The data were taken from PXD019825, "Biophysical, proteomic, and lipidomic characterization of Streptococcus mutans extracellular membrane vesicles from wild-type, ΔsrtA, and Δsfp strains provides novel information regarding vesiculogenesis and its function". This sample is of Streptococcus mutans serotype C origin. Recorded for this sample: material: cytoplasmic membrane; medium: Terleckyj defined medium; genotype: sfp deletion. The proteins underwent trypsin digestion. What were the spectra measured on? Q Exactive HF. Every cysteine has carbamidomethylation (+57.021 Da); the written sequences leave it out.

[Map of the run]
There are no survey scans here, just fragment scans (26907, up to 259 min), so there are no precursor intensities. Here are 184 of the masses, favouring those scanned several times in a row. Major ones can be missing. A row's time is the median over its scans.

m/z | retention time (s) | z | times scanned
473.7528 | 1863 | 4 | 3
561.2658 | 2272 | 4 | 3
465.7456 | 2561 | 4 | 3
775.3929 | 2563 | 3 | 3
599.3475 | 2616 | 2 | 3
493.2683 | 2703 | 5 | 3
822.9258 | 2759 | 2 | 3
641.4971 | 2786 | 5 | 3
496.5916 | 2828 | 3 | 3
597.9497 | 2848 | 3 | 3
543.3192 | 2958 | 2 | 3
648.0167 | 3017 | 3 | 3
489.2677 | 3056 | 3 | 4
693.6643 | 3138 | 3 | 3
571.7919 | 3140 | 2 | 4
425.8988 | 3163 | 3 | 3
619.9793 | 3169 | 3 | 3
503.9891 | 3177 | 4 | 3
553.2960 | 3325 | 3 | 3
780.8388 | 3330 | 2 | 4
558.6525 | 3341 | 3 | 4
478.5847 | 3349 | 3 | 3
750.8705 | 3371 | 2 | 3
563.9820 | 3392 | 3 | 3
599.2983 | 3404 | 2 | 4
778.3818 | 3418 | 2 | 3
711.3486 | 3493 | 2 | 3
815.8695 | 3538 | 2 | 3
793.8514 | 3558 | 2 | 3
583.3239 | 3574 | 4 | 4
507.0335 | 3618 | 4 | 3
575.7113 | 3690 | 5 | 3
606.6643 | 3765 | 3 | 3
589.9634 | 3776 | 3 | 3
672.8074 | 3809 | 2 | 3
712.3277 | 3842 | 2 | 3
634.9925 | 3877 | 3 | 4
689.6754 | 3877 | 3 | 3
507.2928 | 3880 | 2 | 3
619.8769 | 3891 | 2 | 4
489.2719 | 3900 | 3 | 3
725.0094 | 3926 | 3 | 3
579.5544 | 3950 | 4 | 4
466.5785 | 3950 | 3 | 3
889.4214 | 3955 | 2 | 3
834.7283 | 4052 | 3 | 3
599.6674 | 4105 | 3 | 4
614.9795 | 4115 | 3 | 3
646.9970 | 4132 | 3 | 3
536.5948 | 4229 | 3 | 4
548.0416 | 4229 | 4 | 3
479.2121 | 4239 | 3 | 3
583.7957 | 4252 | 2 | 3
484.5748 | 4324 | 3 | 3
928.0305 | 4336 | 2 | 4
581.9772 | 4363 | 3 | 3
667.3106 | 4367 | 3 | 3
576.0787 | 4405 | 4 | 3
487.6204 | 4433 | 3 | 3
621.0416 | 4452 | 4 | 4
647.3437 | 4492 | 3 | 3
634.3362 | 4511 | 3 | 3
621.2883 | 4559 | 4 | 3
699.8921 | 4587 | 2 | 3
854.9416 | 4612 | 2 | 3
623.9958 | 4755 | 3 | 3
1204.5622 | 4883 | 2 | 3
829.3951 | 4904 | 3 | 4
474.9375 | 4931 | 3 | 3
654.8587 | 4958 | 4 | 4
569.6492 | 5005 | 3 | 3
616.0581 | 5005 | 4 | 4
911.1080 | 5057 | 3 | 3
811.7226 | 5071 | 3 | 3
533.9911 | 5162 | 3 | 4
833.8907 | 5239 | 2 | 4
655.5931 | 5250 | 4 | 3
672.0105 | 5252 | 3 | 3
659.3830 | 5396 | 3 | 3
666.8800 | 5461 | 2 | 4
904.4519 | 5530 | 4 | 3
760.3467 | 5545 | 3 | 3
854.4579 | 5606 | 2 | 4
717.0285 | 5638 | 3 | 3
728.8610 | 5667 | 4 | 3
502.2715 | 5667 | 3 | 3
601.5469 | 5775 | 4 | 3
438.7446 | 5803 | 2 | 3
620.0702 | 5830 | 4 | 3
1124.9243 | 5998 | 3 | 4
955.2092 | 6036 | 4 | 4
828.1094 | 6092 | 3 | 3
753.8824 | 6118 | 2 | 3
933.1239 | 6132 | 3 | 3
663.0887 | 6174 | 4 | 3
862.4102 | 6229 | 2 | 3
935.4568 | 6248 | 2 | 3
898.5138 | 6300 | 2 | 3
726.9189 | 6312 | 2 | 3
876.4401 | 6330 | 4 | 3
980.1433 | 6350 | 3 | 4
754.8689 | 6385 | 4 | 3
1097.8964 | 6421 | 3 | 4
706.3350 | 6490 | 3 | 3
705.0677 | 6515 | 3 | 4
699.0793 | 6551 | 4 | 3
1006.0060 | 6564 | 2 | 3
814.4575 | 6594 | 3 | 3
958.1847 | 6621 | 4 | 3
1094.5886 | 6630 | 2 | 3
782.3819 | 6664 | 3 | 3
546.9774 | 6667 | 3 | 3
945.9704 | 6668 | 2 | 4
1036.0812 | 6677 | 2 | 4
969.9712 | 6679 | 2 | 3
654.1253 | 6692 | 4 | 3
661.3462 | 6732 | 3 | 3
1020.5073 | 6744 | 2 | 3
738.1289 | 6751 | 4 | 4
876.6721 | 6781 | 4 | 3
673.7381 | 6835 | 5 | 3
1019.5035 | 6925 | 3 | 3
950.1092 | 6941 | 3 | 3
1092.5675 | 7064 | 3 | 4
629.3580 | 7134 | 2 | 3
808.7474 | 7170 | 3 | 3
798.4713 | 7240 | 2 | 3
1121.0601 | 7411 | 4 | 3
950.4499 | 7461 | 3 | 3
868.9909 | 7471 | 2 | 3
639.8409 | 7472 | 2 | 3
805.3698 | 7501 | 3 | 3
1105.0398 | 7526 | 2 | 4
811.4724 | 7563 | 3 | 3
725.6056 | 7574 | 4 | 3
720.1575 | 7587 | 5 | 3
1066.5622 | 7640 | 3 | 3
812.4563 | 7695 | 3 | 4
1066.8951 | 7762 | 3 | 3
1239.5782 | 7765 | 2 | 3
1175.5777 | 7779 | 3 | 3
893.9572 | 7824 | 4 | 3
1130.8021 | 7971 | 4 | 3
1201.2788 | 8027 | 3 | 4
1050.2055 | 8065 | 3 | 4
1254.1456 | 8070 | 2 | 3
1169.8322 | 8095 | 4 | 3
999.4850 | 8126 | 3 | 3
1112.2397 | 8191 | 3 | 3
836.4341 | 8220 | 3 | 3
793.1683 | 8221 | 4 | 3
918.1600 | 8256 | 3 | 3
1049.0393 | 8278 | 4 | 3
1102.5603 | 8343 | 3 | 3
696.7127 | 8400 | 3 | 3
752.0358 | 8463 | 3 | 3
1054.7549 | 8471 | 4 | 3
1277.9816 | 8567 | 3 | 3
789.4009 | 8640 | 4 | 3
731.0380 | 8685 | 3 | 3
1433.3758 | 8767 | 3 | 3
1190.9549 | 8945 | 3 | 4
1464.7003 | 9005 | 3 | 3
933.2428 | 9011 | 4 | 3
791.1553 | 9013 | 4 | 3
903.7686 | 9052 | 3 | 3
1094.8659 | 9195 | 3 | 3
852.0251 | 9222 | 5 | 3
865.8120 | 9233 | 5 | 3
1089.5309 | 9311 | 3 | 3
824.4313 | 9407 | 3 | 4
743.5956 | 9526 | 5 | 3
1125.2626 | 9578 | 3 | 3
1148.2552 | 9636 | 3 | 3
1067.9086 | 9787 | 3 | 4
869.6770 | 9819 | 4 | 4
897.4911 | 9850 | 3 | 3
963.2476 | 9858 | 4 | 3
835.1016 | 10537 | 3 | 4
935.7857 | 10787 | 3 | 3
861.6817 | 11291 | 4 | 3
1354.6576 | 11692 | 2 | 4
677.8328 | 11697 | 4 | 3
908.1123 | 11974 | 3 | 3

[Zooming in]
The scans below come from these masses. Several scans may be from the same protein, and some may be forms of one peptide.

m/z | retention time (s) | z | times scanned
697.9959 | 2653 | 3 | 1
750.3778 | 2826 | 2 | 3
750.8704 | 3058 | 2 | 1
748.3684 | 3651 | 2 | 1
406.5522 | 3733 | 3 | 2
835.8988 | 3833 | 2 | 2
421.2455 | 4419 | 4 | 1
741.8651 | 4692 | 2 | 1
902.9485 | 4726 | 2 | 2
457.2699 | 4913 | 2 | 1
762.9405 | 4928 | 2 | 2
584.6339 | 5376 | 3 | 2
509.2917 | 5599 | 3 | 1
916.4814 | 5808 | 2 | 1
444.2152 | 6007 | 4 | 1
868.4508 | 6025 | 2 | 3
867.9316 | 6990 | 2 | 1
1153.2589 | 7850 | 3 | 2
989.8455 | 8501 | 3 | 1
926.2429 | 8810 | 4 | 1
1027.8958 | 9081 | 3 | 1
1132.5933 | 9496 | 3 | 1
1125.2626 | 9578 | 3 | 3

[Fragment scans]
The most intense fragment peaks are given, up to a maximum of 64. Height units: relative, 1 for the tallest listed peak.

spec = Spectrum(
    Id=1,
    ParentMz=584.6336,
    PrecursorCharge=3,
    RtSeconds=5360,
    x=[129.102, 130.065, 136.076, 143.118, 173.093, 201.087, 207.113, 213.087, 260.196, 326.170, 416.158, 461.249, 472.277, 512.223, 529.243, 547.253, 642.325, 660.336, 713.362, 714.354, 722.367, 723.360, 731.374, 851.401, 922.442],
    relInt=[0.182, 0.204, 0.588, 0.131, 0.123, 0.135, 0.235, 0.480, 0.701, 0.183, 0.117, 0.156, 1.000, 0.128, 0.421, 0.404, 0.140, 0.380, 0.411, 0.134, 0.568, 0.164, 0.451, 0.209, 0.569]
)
Explained peaks:
- y1-H2O, 129.102
- immonium Y, 136.076
- internal-AE-CO, 173.093
- internal-AE, 201.087
- internal-PD, 213.087
- y2, 260.196
- internal-PDL, 326.170
- b4-H2O, 416.158
- y4, 472.277
- b5-H2O, 529.243
- b5, 547.253
- b6-H2O, 642.325
- b6, 660.336
- b7-H2O, 713.362
- b7-NH3, 714.354
- y6, 722.367
- b7, 731.374
- y7, 851.401
- y8, 922.442
Candidate peptides:
  QM(ox)ASILAVAESYPDLK (prob. 99%)

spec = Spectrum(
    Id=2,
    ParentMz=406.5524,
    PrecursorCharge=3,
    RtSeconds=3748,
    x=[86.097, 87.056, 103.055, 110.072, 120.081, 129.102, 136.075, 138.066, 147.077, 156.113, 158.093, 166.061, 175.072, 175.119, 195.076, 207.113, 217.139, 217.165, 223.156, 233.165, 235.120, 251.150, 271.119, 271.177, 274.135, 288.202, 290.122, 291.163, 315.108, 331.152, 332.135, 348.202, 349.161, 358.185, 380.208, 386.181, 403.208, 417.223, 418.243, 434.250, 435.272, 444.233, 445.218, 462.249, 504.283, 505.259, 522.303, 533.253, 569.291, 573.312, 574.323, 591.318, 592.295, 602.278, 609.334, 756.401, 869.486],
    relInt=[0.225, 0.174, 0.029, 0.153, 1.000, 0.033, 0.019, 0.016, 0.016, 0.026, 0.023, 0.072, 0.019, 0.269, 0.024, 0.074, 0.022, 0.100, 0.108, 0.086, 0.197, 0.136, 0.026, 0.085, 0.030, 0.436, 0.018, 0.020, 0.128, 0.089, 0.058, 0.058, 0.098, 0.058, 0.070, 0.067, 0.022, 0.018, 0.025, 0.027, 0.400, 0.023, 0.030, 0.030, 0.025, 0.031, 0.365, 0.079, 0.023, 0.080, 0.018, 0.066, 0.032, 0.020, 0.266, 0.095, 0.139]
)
Explained peaks:
- immonium L/I, 86.097
- a1, 87.056
- immonium H, 110.072
- immonium F, 120.081
- internal-SS-CO, 147.077
- y1-NH3, 158.093
- internal-SS, 175.072
- y1, 175.119
- b2-NH3, 195.076
- internal-HL-CO, 223.156
- internal-PH, 235.120
- internal-HL, 251.150
- y2-NH3, 271.177
- y2, 288.202
- b3-H2O, 331.152
- b3-NH3, 332.135
- internal-PHL, 348.202
- b3, 349.161
- y3-NH3, 418.243
- a4, 434.250
- y3, 435.272
- b4-H2O, 444.233
- b4-NH3, 445.218
- b4, 462.249
- y4, 522.303
- y5-H2O, 591.318
- y5, 609.334
- y6, 756.401
- y7, 869.486
Candidate peptides:
  NPHLFSSFLR (prob. 99%)

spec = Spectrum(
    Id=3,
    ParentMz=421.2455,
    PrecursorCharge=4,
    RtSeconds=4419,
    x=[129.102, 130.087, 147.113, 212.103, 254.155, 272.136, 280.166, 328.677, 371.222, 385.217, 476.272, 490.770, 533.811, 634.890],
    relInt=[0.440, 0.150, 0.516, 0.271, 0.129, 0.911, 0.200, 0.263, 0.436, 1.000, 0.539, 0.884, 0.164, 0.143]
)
Explained peaks:
- y1-H2O, 129.102
- y1-NH3, 130.087
- y1, 147.113
- internal-PN, 212.103
- b4++, 272.136
- b5++, 328.677
- b6++, 385.217
- y4, 476.272
- b8++, 490.770
Candidate peptides:
  RRN(deam)DLIPNLLETVK (prob. 85%)

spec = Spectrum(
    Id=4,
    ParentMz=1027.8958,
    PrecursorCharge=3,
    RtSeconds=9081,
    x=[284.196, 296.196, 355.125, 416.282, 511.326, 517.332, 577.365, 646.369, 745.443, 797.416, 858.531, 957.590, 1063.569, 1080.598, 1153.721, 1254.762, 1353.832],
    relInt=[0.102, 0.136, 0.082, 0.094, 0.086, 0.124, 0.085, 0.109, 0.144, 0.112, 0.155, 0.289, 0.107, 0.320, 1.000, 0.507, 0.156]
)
Explained peaks:
- b3, 284.196
- internal-PVV, 296.196
- y4, 416.282
- b5, 511.326
- y5, 517.332
- y11++, 577.365
- y6, 646.369
- y7, 745.443
- y8, 858.531
- y9, 957.590
- b10-NH3, 1063.569
- b10, 1080.598
- y11, 1153.721
- y12, 1254.762
- y13, 1353.832
Candidate peptides:
  ALVNLDQLNVFEDGAEVTPVVLVETGIVK (prob. 90%)

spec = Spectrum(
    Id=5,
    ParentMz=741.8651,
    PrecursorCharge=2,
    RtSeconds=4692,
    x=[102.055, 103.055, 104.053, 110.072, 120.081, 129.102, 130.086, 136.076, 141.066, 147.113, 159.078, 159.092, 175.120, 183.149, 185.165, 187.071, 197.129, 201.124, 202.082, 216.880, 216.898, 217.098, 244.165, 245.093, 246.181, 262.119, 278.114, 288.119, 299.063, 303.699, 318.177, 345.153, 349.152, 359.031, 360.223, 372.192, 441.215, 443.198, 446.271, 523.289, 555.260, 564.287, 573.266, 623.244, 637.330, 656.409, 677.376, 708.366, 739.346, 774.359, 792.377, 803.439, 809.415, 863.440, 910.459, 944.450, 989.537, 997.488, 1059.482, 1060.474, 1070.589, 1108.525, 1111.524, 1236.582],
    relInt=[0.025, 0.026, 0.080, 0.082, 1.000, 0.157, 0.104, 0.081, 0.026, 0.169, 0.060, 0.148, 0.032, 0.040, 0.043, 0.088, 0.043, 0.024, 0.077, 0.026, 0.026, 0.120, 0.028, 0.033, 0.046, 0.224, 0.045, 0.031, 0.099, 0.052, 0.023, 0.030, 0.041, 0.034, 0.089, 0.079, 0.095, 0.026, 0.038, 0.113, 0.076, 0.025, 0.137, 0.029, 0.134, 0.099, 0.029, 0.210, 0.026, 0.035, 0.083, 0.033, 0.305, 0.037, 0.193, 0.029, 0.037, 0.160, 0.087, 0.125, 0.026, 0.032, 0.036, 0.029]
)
Explained peaks:
- immonium F, 120.081
- y1-H2O, 129.102
- y1-NH3, 130.086
- immonium Y, 136.076
- y1, 147.113
- a2, 197.129
- internal-NS, 202.082
- y2, 246.181
- internal-FN, 262.119
- internal-NY, 278.114
- internal-FNS, 349.152
- y3, 360.223
- b3, 372.192
- y4, 523.289
- b5-H2O, 555.260
- b5, 573.266
- y5, 637.330
- y6, 708.366
- y7, 809.415
- y8, 910.459
- y9, 997.488
Candidate peptides:
  (pyro)-QLFNSTTANYNVK (prob. 99%)

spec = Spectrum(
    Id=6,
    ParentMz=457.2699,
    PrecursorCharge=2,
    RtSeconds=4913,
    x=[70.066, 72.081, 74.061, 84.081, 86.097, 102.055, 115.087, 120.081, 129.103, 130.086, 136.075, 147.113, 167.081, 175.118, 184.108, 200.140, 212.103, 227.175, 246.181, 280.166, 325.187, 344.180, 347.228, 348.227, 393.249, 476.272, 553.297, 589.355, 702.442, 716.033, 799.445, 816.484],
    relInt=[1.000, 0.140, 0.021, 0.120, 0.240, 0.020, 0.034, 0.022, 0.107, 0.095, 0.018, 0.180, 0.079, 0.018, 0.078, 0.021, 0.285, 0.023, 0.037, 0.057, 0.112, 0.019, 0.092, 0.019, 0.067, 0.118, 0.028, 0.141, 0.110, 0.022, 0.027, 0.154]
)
Explained peaks:
- immonium P, 70.066
- immonium V, 72.081
- immonium T, 74.061
- immonium K-NH3, 84.081
- immonium L/I, 86.097
- immonium E, 102.055
- y1-H2O, 129.103
- y1-NH3, 130.086
- y1, 147.113
- a2, 184.108
- b2, 212.103
- internal-LL, 227.175
- y2, 246.181
- b3, 325.187
- internal-LET, 344.180
- y3, 347.228
- y4, 476.272
- y5, 589.355
- y6, 702.442
- y7, 816.484
Candidate peptides:
  PNLLETVK (prob. 99%)

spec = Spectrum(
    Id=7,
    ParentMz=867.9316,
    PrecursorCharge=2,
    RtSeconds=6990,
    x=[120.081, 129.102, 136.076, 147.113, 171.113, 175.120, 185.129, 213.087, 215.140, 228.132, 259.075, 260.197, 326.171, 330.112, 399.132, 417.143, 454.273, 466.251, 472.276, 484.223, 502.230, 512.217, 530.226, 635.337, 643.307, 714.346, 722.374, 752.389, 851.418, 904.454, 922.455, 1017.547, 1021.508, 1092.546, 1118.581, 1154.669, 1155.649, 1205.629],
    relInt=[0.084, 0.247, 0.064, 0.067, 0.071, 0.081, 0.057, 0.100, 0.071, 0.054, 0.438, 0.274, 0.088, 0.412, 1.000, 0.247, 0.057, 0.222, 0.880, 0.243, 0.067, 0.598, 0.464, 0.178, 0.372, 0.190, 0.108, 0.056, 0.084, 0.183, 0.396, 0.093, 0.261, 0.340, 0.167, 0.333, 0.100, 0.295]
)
Compared with scan 1, the neutral mass is about 17.03 Da lighter. Recurring here: that scan's y2, y4, y6, y7 and y8. Shifted by that mass: scan 1's b5 to 530.226, b6 to 643.307, b7 to 714.346.
Explained peaks:
- y1-H2O, 129.102
- immonium Y, 136.076
- y1, 147.113
- internal-AV, 171.113
- internal-LA, 185.129
- internal-PD, 213.087
- b2, 259.075
- y2, 260.197
- internal-PDL, 326.171
- b3, 330.112
- b4-H2O, 399.132
- b4, 417.143
- y4-H2O, 454.273
- y4, 472.276
- a5, 502.230
- b5-H2O, 512.217
- b5, 530.226
- y5, 635.337
- b6, 643.307
- b7, 714.346
- y6, 722.374
- y7, 851.418
- y8-H2O, 904.454
- y8, 922.455
- y9, 1021.508
- y10, 1092.546
- y11, 1205.629
Candidate peptides:
  (pyro)-QM(ox)ASILAVAESYPDLK (prob. 99%)

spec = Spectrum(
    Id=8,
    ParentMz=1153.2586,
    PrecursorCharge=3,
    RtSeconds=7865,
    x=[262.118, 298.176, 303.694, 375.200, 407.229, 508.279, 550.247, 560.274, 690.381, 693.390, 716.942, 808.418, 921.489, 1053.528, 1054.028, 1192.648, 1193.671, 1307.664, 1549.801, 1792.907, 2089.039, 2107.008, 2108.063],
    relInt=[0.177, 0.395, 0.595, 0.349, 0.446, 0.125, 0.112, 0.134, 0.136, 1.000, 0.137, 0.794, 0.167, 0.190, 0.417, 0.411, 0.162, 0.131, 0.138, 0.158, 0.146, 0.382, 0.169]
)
Explained peaks:
- internal-FN, 262.118
- b3-H2O, 298.176
- internal-LFN, 375.200
- y3, 407.229
- y4, 508.279
- b5-NH3, 560.274
- b6, 690.381
- y6, 693.390
- y7, 808.418
- y8, 921.489
- y20++, 1053.528
- y20++ M+1, 1054.028
- y11, 1192.648
- y12, 1307.664
- y14, 1549.801
- y17, 1792.907
- y20-NH3, 2089.039
Candidate peptides:
  TTLFNLLTGVYEPSEGSVELDGTLLN(deam)GKTPYK (prob. 90%)

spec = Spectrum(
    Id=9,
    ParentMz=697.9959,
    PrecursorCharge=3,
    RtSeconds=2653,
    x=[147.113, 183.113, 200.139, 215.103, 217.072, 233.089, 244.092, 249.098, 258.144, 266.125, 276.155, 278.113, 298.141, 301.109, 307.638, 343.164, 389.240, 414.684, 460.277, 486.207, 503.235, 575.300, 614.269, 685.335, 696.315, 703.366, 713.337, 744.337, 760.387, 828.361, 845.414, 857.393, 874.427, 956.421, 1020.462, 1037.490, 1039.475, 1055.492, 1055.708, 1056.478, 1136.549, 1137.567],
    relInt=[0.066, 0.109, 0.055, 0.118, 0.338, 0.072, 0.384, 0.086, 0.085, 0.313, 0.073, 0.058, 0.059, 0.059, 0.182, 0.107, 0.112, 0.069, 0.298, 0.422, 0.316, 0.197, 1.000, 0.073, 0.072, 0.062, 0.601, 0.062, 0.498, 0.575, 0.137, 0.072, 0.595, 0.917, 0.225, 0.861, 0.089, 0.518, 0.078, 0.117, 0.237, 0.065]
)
Explained peaks:
- y1, 147.113
- internal-VD, 215.103
- internal-DQ, 244.092
- b2-NH3, 249.098
- y2-H2O, 258.144
- b2, 266.125
- y2, 276.155
- internal-YN, 278.113
- b5++, 307.638
- internal-QVD, 343.164
- y3, 389.240
- b7++, 414.684
- y4, 460.277
- b4, 486.207
- y5, 575.300
- b5, 614.269
- b6-NH3, 696.315
- y6, 703.366
- b6, 713.337
- y7, 760.387
- b7, 828.361
- y8-NH3, 857.393
- y8, 874.427
- b8, 956.421
- y9-NH3, 1020.462
- y9, 1037.490
- b9, 1055.492
- y10, 1136.549
Candidate peptides:
  HQGYQVDQVYNGQDAIEK (prob. 99%)

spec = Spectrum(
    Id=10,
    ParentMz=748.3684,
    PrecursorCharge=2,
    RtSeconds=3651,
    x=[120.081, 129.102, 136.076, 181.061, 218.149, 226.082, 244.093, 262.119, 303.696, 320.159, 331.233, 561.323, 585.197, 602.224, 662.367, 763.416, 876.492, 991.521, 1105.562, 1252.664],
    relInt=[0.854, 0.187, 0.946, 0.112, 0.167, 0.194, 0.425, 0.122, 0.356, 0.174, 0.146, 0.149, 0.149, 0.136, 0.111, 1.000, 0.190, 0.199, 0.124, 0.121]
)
Explained peaks:
- immonium F, 120.081
- y1-H2O, 129.102
- y2, 218.149
- b2-H2O, 226.082
- b2, 244.093
- internal-NF, 262.119
- y3, 331.233
- y5, 561.323
- b5-H2O, 602.224
- y6, 662.367
- y7, 763.416
- y8, 876.492
- y9, 991.521
- y10, 1105.562
- y11, 1252.664
Candidate peptides:
  ENFNDITTTELAK (prob. 99%)

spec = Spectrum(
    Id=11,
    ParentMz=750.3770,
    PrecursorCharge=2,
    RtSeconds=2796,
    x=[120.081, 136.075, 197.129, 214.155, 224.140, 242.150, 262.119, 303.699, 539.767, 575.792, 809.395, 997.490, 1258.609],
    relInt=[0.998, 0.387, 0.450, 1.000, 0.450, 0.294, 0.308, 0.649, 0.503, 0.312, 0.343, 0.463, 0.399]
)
Explained peaks:
- immonium F, 120.081
- immonium Y, 136.075
- a2, 214.155
- b2-H2O, 224.140
- b2, 242.150
- internal-FN, 262.119
- y9, 997.490
- y11, 1258.609
Candidate peptides:
  QLFNSTTANYNVK (prob. 60%)

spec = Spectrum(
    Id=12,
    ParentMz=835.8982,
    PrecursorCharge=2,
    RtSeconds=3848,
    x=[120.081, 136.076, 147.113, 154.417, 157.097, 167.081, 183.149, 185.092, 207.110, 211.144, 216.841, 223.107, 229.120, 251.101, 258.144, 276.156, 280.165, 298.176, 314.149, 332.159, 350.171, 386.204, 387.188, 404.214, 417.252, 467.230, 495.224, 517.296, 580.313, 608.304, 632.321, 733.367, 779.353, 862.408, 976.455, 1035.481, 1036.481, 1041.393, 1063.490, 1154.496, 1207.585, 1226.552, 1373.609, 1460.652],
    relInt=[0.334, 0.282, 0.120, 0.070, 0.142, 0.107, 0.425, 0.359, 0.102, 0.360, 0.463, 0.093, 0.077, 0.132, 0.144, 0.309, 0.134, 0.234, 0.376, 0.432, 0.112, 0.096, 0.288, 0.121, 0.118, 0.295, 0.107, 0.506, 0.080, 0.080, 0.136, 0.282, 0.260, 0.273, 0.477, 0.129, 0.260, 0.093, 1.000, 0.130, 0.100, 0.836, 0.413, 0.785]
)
Explained peaks:
- immonium F, 120.081
- immonium Y, 136.076
- y1, 147.113
- internal-PS-CO, 157.097
- internal-PS-H2O, 167.081
- a2, 183.149
- internal-PS, 185.092
- b2, 211.144
- internal-YS-CO, 223.107
- internal-DL, 229.120
- internal-YS, 251.101
- y2-H2O, 258.144
- y2, 276.156
- b3-H2O, 280.165
- b3, 298.176
- internal-PSF-H2O, 314.149
- internal-PSF, 332.159
- y3-H2O, 386.204
- y3-NH3, 387.188
- y3, 404.214
- internal-PSFY, 495.224
- y4, 517.296
- a5, 580.313
- b5, 608.304
- y5, 632.321
- y6, 733.367
- y13++, 779.353
- y7, 862.408
- y8, 976.455
- y9, 1063.490
- b10, 1154.496
- y10, 1226.552
- y11, 1373.609
- y12, 1460.652
Candidate peptides:
  LPSFYSNETDLQEK (prob. 99%)

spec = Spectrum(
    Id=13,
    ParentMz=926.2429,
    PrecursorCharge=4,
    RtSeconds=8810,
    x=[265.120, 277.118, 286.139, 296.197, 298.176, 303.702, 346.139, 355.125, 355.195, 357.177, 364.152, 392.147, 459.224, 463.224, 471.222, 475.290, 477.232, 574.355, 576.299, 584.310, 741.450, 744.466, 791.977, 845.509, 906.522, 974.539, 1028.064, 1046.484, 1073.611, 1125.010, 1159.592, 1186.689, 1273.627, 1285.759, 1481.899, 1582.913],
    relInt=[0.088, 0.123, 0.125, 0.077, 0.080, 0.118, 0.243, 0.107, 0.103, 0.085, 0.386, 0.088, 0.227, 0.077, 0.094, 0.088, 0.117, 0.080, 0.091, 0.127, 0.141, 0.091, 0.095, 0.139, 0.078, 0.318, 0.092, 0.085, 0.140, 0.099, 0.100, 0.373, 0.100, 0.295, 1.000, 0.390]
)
Explained peaks:
- a2, 265.120
- internal-FE, 277.118
- internal-PVV, 296.197
- internal-VTP, 298.176
- b3-H2O, 346.139
- internal-LDQ, 357.177
- b3, 364.152
- b4-H2O, 459.224
- y4, 475.290
- b4, 477.232
- y5, 574.355
- b5, 576.299
- y14++, 741.450
- y7, 744.466
- y15++, 791.977
- y8, 845.509
- y9, 974.539
- y10, 1073.611
- b10, 1159.592
- y11, 1186.689
- b11, 1273.627
- y12, 1285.759
- y14, 1481.899
- y15, 1582.913
Candidate peptides:
  EYALVNLDQLNVFEDGAEVTPVVLVETGIVKAEK (prob. 90%)

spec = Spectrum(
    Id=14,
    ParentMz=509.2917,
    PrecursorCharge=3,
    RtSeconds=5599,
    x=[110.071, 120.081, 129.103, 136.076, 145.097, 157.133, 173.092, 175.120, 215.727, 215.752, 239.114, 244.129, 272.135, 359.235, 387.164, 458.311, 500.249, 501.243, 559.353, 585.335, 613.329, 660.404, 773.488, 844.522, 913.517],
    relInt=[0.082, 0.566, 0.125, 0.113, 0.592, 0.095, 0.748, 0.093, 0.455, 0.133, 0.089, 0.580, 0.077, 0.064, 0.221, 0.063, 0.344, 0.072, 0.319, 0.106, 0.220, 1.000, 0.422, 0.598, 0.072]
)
Explained peaks:
- y1-H2O, 129.103
- b2, 272.135
- b3, 387.164
- b4, 500.249
- a5, 585.335
- b5, 613.329
- y8, 913.517
Candidate peptides:
  RN(deam)DLIPNLLETVK (prob. 55%)

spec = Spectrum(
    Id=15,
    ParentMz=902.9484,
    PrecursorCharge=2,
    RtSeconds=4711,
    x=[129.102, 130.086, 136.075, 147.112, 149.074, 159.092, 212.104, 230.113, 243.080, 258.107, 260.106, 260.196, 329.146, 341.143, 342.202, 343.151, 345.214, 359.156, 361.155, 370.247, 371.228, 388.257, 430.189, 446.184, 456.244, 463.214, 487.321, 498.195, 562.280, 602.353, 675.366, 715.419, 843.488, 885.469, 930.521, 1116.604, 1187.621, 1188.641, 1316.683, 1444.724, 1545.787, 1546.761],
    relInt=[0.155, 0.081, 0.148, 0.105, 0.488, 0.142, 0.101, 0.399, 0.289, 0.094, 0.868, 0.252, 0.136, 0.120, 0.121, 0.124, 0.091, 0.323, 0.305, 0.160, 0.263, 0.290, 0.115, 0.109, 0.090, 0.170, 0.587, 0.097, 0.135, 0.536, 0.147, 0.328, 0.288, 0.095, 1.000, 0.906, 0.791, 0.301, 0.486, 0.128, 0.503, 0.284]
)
Explained peaks:
- y1-H2O, 129.102
- y1-NH3, 130.086
- y1, 147.112
- immonium W, 159.092
- internal-QT-H2O, 212.104
- internal-QT, 230.113
- b2-NH3, 243.080
- internal-QE, 258.107
- b2, 260.106
- y2, 260.196
- internal-QEA, 329.146
- internal-TQE-H2O, 341.143
- internal-TQE, 359.156
- b3, 361.155
- y3-H2O, 370.247
- y3-NH3, 371.228
- y3, 388.257
- internal-TQEA, 430.189
- internal-QIDV, 456.244
- y4, 487.321
- y5, 602.353
- y7, 843.488
- y8, 930.521
- y9, 1116.604
- y10, 1187.621
- y11, 1316.683
- y12, 1444.724
- y13, 1545.787
Candidate peptides:
  MQTQEAWSQIDVQLK (prob. 99%)

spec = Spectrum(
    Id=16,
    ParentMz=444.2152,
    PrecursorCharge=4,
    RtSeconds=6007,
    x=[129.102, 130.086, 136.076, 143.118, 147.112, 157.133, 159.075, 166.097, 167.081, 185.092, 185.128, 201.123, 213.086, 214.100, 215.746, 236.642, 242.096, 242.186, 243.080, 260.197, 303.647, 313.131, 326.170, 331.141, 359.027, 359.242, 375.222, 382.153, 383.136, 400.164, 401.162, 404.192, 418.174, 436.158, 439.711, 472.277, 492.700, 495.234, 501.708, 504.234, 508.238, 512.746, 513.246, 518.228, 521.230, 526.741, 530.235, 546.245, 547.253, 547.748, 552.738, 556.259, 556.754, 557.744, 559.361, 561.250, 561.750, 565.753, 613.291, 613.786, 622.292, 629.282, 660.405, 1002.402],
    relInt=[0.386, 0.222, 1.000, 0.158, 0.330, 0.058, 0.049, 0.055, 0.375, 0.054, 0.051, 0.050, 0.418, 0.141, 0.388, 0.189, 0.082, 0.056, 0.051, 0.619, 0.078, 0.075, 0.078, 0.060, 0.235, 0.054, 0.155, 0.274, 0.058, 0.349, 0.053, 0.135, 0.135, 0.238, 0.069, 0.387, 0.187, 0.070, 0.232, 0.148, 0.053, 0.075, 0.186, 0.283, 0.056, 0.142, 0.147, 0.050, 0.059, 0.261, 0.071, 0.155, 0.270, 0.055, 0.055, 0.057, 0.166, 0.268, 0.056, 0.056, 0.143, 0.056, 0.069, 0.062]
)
Against scan 7, this peptide measures about 38.98 Da heavier. The peaks in common include scan 7's y1, y2 and y4.
Explained peaks:
- y1-H2O, 129.102
- y1-NH3, 130.086
- immonium Y, 136.076
- y1, 147.112
- internal-LA-CO, 157.133
- internal-AS, 159.075
- internal-PD-CO, 185.092
- internal-LA, 185.128
- internal-SI, 201.123
- internal-PD, 213.086
- y4++, 236.642
- b2-H2O, 242.096
- y2-H2O, 242.186
- b2-NH3, 243.080
- y2, 260.197
- b3-H2O, 313.131
- internal-PDL, 326.170
- b3, 331.141
- y3, 375.222
- b4-H2O, 400.164
- b4, 418.174
- parent-H2O++++, 439.711
- y4, 472.277
- b5-H2O, 513.246
- y9-H2O++, 521.230
- y9++, 530.235
- y10-H2O++, 556.754
- y10++, 565.753
- y11-H2O++, 613.291
- y11-NH3++, 613.786
- y11++, 622.292
Candidate peptides:
  QMASILAVAESYPDLK + a calcium ion in place of two protons (+37.947 Da) (site open) (prob. 90%)

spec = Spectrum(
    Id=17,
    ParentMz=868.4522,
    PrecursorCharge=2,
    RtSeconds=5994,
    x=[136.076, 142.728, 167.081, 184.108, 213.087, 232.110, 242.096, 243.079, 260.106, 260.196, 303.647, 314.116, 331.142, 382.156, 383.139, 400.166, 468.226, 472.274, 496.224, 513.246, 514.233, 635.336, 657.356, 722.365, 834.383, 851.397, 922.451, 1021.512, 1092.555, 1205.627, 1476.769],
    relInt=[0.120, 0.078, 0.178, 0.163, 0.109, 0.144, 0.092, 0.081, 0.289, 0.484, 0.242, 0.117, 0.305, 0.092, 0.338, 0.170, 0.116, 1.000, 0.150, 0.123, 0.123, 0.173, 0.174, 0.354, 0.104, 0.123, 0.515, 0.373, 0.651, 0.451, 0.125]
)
Compared with scan 1, this peptide measures about 15.99 Da lighter. The peaks in common include that scan's y2, y4, y6 and y8.
Explained peaks:
- immonium Y, 136.076
- internal-PD, 213.087
- a2, 232.110
- b2-H2O, 242.096
- b2-NH3, 243.079
- b2, 260.106
- y2, 260.196
- b3-NH3, 314.116
- b3, 331.142
- b4-H2O, 400.166
- y4, 472.274
- b5-H2O, 513.246
- b5-NH3, 514.233
- y5, 635.336
- y6, 722.365
- y7-NH3, 834.383
- y8, 922.451
- y9, 1021.512
- y10, 1092.555
- y11, 1205.627
- y14, 1476.769
Candidate peptides:
  QMASILAVAESYPDLK (prob. 99%)

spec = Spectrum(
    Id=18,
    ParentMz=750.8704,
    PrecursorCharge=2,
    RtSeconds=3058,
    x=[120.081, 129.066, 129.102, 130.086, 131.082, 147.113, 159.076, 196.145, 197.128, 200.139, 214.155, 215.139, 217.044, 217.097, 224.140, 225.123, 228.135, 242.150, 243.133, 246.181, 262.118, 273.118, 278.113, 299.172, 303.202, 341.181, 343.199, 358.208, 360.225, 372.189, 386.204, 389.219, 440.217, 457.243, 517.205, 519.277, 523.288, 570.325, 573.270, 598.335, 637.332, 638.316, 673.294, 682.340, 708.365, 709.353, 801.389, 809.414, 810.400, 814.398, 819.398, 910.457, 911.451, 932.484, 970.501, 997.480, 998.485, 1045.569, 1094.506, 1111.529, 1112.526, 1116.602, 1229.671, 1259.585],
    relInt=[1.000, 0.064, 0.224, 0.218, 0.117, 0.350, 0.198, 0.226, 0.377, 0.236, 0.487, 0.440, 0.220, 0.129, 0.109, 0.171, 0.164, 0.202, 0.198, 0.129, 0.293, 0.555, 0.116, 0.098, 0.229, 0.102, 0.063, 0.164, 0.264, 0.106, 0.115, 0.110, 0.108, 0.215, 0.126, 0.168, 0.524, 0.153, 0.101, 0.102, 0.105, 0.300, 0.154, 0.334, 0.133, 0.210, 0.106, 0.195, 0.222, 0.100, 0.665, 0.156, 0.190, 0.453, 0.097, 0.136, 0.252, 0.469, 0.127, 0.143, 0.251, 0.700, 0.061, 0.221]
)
Compared with scan 5, the neutral mass is about 18.01 Da heavier. Recurring here: that scan's y1, y2, y3 and y4.
Explained peaks:
- immonium F, 120.081
- y1-H2O, 129.102
- y1-NH3, 130.086
- y1, 147.113
- a2, 214.155
- b2-H2O, 224.140
- b2-NH3, 225.123
- b2, 242.150
- y2, 246.181
- y3-NH3, 343.199
- y3, 360.225
- b3-NH3, 372.189
- b3, 389.219
- y4, 523.288
- b5-NH3, 573.270
- y5, 638.316
- y6, 709.353
- y7, 810.400
- y8, 911.451
- y9, 998.485
- y10-H2O, 1094.506
- y10, 1112.526
- y11, 1259.585
Candidate peptides:
  QLFNSTTAN(deam)YNVK (prob. 90%)

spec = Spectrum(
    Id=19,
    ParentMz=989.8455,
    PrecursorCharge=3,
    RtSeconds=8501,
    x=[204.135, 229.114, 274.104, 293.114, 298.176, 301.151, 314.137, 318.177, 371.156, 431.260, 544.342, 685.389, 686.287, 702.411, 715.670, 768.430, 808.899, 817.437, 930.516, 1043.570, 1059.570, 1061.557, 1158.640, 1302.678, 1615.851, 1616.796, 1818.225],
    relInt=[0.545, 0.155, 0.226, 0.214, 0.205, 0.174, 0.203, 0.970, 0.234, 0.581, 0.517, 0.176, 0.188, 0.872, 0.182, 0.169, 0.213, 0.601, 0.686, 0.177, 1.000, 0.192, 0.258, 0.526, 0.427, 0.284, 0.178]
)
Compared with scan 8, this peptide measures about 490.24 Da lighter. Moved by the same mass: that scan's y7 to 318.177 (y3 here), y8 to 431.260 (y4 here), y11 to 702.411 (y7 here), y12 to 817.437 (y8 here), y14 to 1059.570 (y10 here).
Explained peaks:
- y2, 204.135
- internal-SEG, 274.104
- internal-YE, 293.114
- b3-H2O, 298.176
- y3-NH3, 301.151
- y3, 318.177
- internal-PSEG, 371.156
- y4, 431.260
- y5, 544.342
- y7-NH3, 685.389
- y7, 702.411
- y8, 817.437
- y9, 930.516
- b10-NH3, 1043.570
- y10, 1059.570
- y11, 1158.640
- y13, 1302.678
Candidate peptides:
  TTLFNLLTGVYEPSEGSVELDGTLLNGK (prob. 90%)

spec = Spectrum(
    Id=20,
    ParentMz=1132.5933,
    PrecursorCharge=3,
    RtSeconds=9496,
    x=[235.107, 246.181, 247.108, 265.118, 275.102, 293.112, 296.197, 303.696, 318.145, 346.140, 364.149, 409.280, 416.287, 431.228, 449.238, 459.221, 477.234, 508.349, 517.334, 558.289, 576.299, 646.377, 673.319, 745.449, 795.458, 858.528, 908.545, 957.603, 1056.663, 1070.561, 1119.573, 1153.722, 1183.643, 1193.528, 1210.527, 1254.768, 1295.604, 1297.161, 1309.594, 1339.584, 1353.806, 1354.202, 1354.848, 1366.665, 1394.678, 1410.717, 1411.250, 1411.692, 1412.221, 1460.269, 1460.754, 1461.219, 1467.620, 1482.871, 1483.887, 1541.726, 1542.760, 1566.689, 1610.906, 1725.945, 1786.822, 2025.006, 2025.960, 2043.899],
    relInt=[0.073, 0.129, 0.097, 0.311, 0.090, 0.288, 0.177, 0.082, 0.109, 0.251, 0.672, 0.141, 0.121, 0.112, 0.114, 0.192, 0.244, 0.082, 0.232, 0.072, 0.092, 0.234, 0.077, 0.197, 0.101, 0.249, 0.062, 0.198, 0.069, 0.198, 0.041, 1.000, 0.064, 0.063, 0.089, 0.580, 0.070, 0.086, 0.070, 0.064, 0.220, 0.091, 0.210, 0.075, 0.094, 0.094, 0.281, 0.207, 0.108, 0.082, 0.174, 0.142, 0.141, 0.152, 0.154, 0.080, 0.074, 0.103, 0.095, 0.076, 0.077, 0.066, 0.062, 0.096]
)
Relative to scan 13, the neutral mass is about 306.18 Da lighter. Shared peaks include that scan's b3, b4 and b5.
Explained peaks:
- internal-YA, 235.107
- y2, 246.181
- a2, 265.118
- b2-H2O, 275.102
- b2, 293.112
- internal-PVV, 296.197
- b3-H2O, 346.140
- b3, 364.149
- internal-PVVL, 409.280
- y4, 416.287
- a4, 449.238
- b4-H2O, 459.221
- b4, 477.234
- internal-PVVLV, 508.349
- y5, 517.334
- b5-H2O, 558.289
- b5, 576.299
- y6, 646.377
- b6-NH3, 673.319
- y7, 745.449
- y8, 858.528
- y9, 957.603
- y10, 1056.663
- y11, 1153.722
- y12, 1254.768
- b11, 1295.604
- y24++, 1297.161
- b12, 1394.678
- y26++, 1410.717
- y27++, 1460.269
- y14, 1482.871
- y14 M+1, 1483.887
- y17, 1725.945
Candidate peptides:
  EYALVNLDQLNVFEDGAEVTPVVLVETGIVK and a sodium ion in place of a proton (+21.982 Da), position not fixed by the fragments (prob. 90%)

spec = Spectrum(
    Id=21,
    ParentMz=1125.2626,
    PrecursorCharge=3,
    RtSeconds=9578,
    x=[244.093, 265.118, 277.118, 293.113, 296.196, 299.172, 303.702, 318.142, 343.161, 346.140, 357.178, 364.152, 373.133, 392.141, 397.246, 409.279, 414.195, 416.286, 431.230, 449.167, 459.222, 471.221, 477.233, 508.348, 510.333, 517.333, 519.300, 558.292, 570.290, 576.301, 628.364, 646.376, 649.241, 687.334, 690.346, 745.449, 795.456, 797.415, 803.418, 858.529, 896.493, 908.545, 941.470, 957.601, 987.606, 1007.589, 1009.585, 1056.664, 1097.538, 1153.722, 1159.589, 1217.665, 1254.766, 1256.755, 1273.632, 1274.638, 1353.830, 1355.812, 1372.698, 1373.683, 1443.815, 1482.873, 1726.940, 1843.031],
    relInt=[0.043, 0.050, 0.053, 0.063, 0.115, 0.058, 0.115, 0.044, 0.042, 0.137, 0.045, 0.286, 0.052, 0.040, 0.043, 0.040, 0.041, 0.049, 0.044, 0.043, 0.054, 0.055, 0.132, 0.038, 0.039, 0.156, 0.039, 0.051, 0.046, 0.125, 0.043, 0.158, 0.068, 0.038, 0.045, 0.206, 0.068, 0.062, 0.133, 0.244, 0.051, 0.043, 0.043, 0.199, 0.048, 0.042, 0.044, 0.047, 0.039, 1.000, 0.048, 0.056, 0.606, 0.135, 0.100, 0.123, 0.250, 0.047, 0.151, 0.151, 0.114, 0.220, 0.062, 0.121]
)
Compared with scan 20, the neutral mass is about 21.99 Da lighter. Shared peaks include scan 20's y6, y7, y8, y9, y10, y11, y12 and y14. Shifted by that mass: scan 20's b11 to 1273.632, b12 to 1372.698.
Explained peaks:
- internal-DQ, 244.093
- a2, 265.118
- internal-FE, 277.118
- b2, 293.113
- internal-PVV, 296.196
- internal-NLD, 343.161
- b3-H2O, 346.140
- internal-LDQ, 357.178
- b3, 364.152
- internal-EDGA, 373.133
- internal-FED, 392.141
- internal-VTPV, 397.246
- internal-PVVL, 409.279
- y4, 416.286
- internal-FEDG, 449.167
- b4-H2O, 459.222
- internal-NLDQ, 471.221
- b4, 477.233
- internal-PVVLV, 508.348
- y5, 517.333
- b5-H2O, 558.292
- b5, 576.301
- y6-H2O, 628.364
- y6, 646.376
- b6, 690.346
- y7, 745.449
- y8, 858.529
- y9, 957.601
- y10, 1056.664
- y11, 1153.722
- b10, 1159.589
- y12, 1254.766
- b11, 1273.632
- b11 M+1, 1274.638
- y13, 1353.830
- b12, 1372.698
- y14, 1482.873
Candidate peptides:
  EYALVNLDQLNVFEDGAEVTPVVLVETGIVK (prob. 99%)

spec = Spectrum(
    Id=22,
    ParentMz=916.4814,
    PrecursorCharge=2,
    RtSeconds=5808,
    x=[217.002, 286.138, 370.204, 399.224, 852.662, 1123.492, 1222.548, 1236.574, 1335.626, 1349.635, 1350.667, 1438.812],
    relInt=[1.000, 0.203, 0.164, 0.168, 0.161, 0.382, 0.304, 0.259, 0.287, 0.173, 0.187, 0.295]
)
Explained peaks:
- b4, 370.204
- y11, 1236.574
Candidate peptides:
  ANLAILGEENGDFTLVR (prob. 60%)

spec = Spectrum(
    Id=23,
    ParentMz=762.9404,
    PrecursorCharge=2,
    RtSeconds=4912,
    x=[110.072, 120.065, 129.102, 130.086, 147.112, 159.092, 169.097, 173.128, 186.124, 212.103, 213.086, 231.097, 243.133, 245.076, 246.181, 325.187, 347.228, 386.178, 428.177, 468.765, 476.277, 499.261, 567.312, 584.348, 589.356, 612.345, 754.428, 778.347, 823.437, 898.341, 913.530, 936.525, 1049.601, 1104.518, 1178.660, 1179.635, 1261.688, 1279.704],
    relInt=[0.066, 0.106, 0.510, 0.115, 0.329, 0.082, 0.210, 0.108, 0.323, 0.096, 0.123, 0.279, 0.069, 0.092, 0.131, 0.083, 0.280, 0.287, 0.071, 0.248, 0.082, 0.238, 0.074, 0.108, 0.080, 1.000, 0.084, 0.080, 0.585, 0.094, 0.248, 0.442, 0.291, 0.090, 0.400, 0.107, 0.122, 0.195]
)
Compared with scan 6, the neutral mass is about 611.34 Da heavier. Shared peaks include scan 6's y1, y2, y3, y4 and y5. Shifted by that mass: scan 6's b2 to 823.437 (b7 here), b3 to 936.525 (b8 here).
Explained peaks:
- y1-H2O, 129.102
- y1-NH3, 130.086
- y1, 147.112
- internal-PN, 212.103
- internal-ET-H2O, 213.086
- internal-ET, 231.097
- internal-LE, 243.133
- y2, 246.181
- internal-IPN, 325.187
- y3, 347.228
- b3, 386.178
- b8++, 468.765
- y4, 476.277
- b4, 499.261
- internal-PNLLE, 567.312
- a5, 584.348
- y5, 589.356
- b5, 612.345
- parent-NH3++, 754.428
- b7, 823.437
- y8, 913.530
- b8, 936.525
- b9, 1049.601
- b10, 1178.660
- b11-H2O, 1261.688
- b11, 1279.704
Candidate peptides:
  RNDLIPNLLETVK (prob. 99%)

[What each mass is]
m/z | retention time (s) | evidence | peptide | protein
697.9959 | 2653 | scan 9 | HQGYQVDQVYNGQDAIEK | Response regulator transcription factor (A0AAX1K4X9)
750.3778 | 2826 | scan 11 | QLFNSTTANYNVK (uncertain) | lemA, if the peptide is right
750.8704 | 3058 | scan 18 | QLFNSTTAN(deam)YNVK | lemA
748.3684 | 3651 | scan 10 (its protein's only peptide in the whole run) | ENFNDITTTELAK | TetR/AcrR family transcriptional regulator (A0AAX1K276) (rests on one peptide)
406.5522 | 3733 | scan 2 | NPHLFSSFLR | ABC transporter ATP-binding protein (A0AAX1K376)
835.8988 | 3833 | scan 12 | LPSFYSNETDLQEK | ABC transporter ATP-binding protein (A0AAX1K376)
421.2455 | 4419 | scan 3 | RRN(deam)DLIPNLLETVK | lemA
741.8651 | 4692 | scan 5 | (pyro)-QLFNSTTANYNVK | lemA
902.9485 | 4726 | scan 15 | MQTQEAWSQIDVQLK | lemA
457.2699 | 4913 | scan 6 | PNLLETVK | lemA
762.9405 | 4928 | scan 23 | RNDLIPNLLETVK | lemA
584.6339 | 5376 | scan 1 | QM(ox)ASILAVAESYPDLK | lemA
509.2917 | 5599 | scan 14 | RN(deam)DLIPNLLETVK (uncertain) | lemA, if the peptide is right
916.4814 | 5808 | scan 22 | ANLAILGEENGDFTLVR (uncertain) | Response regulator transcription factor (A0AAX1K4X9), if the peptide is right
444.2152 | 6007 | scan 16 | QMASILAVAESYPDLK with a calcium ion in place of two protons (+37.947 Da) (unlocalised) | lemA
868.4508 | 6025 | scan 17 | QMASILAVAESYPDLK | lemA
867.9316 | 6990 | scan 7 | (pyro)-QM(ox)ASILAVAESYPDLK | lemA
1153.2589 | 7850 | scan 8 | TTLFNLLTGVYEPSEGSVELDGTLLN(deam)GKTPYK | ABC transporter ATP-binding protein (A0AAX1K376)
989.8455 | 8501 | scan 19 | TTLFNLLTGVYEPSEGSVELDGTLLNGK | ABC transporter ATP-binding protein (A0AAX1K376)
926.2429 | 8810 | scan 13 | EYALVNLDQLNVFEDGAEVTPVVLVETGIVKAEK | rplO
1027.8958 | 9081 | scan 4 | ALVNLDQLNVFEDGAEVTPVVLVETGIVK | rplO
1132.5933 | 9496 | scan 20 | EYALVNLDQLNVFEDGAEVTPVVLVETGIVK, carrying a sodium ion in place of a proton (+21.982 Da) at an undetermined site | rplO
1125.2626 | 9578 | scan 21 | EYALVNLDQLNVFEDGAEVTPVVLVETGIVK | rplO

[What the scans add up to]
- Scans 1, 3, 5, 6, 7, 15, 16, 17, 18 and 23: 6 peptides of LemA family protein (lemA, Q93D94). These scans cover residues 29-57, 96-111 and 135-147 of its 186 residues. Scans 11 and 14 may belong here too.
- Scans 2, 8, 12 and 19: 4 peptides of ABC transporter ATP-binding protein (IGS65_000435, A0AAX1K376). These scans cover residues 43-74 and 108-131 of its 254 residues.
- Scans 4, 13, 20 and 21: 3 peptides of Large ribosomal subunit protein uL15 (rplO, Q8DS31). These scans cover residues 73-106 of its 146 residues.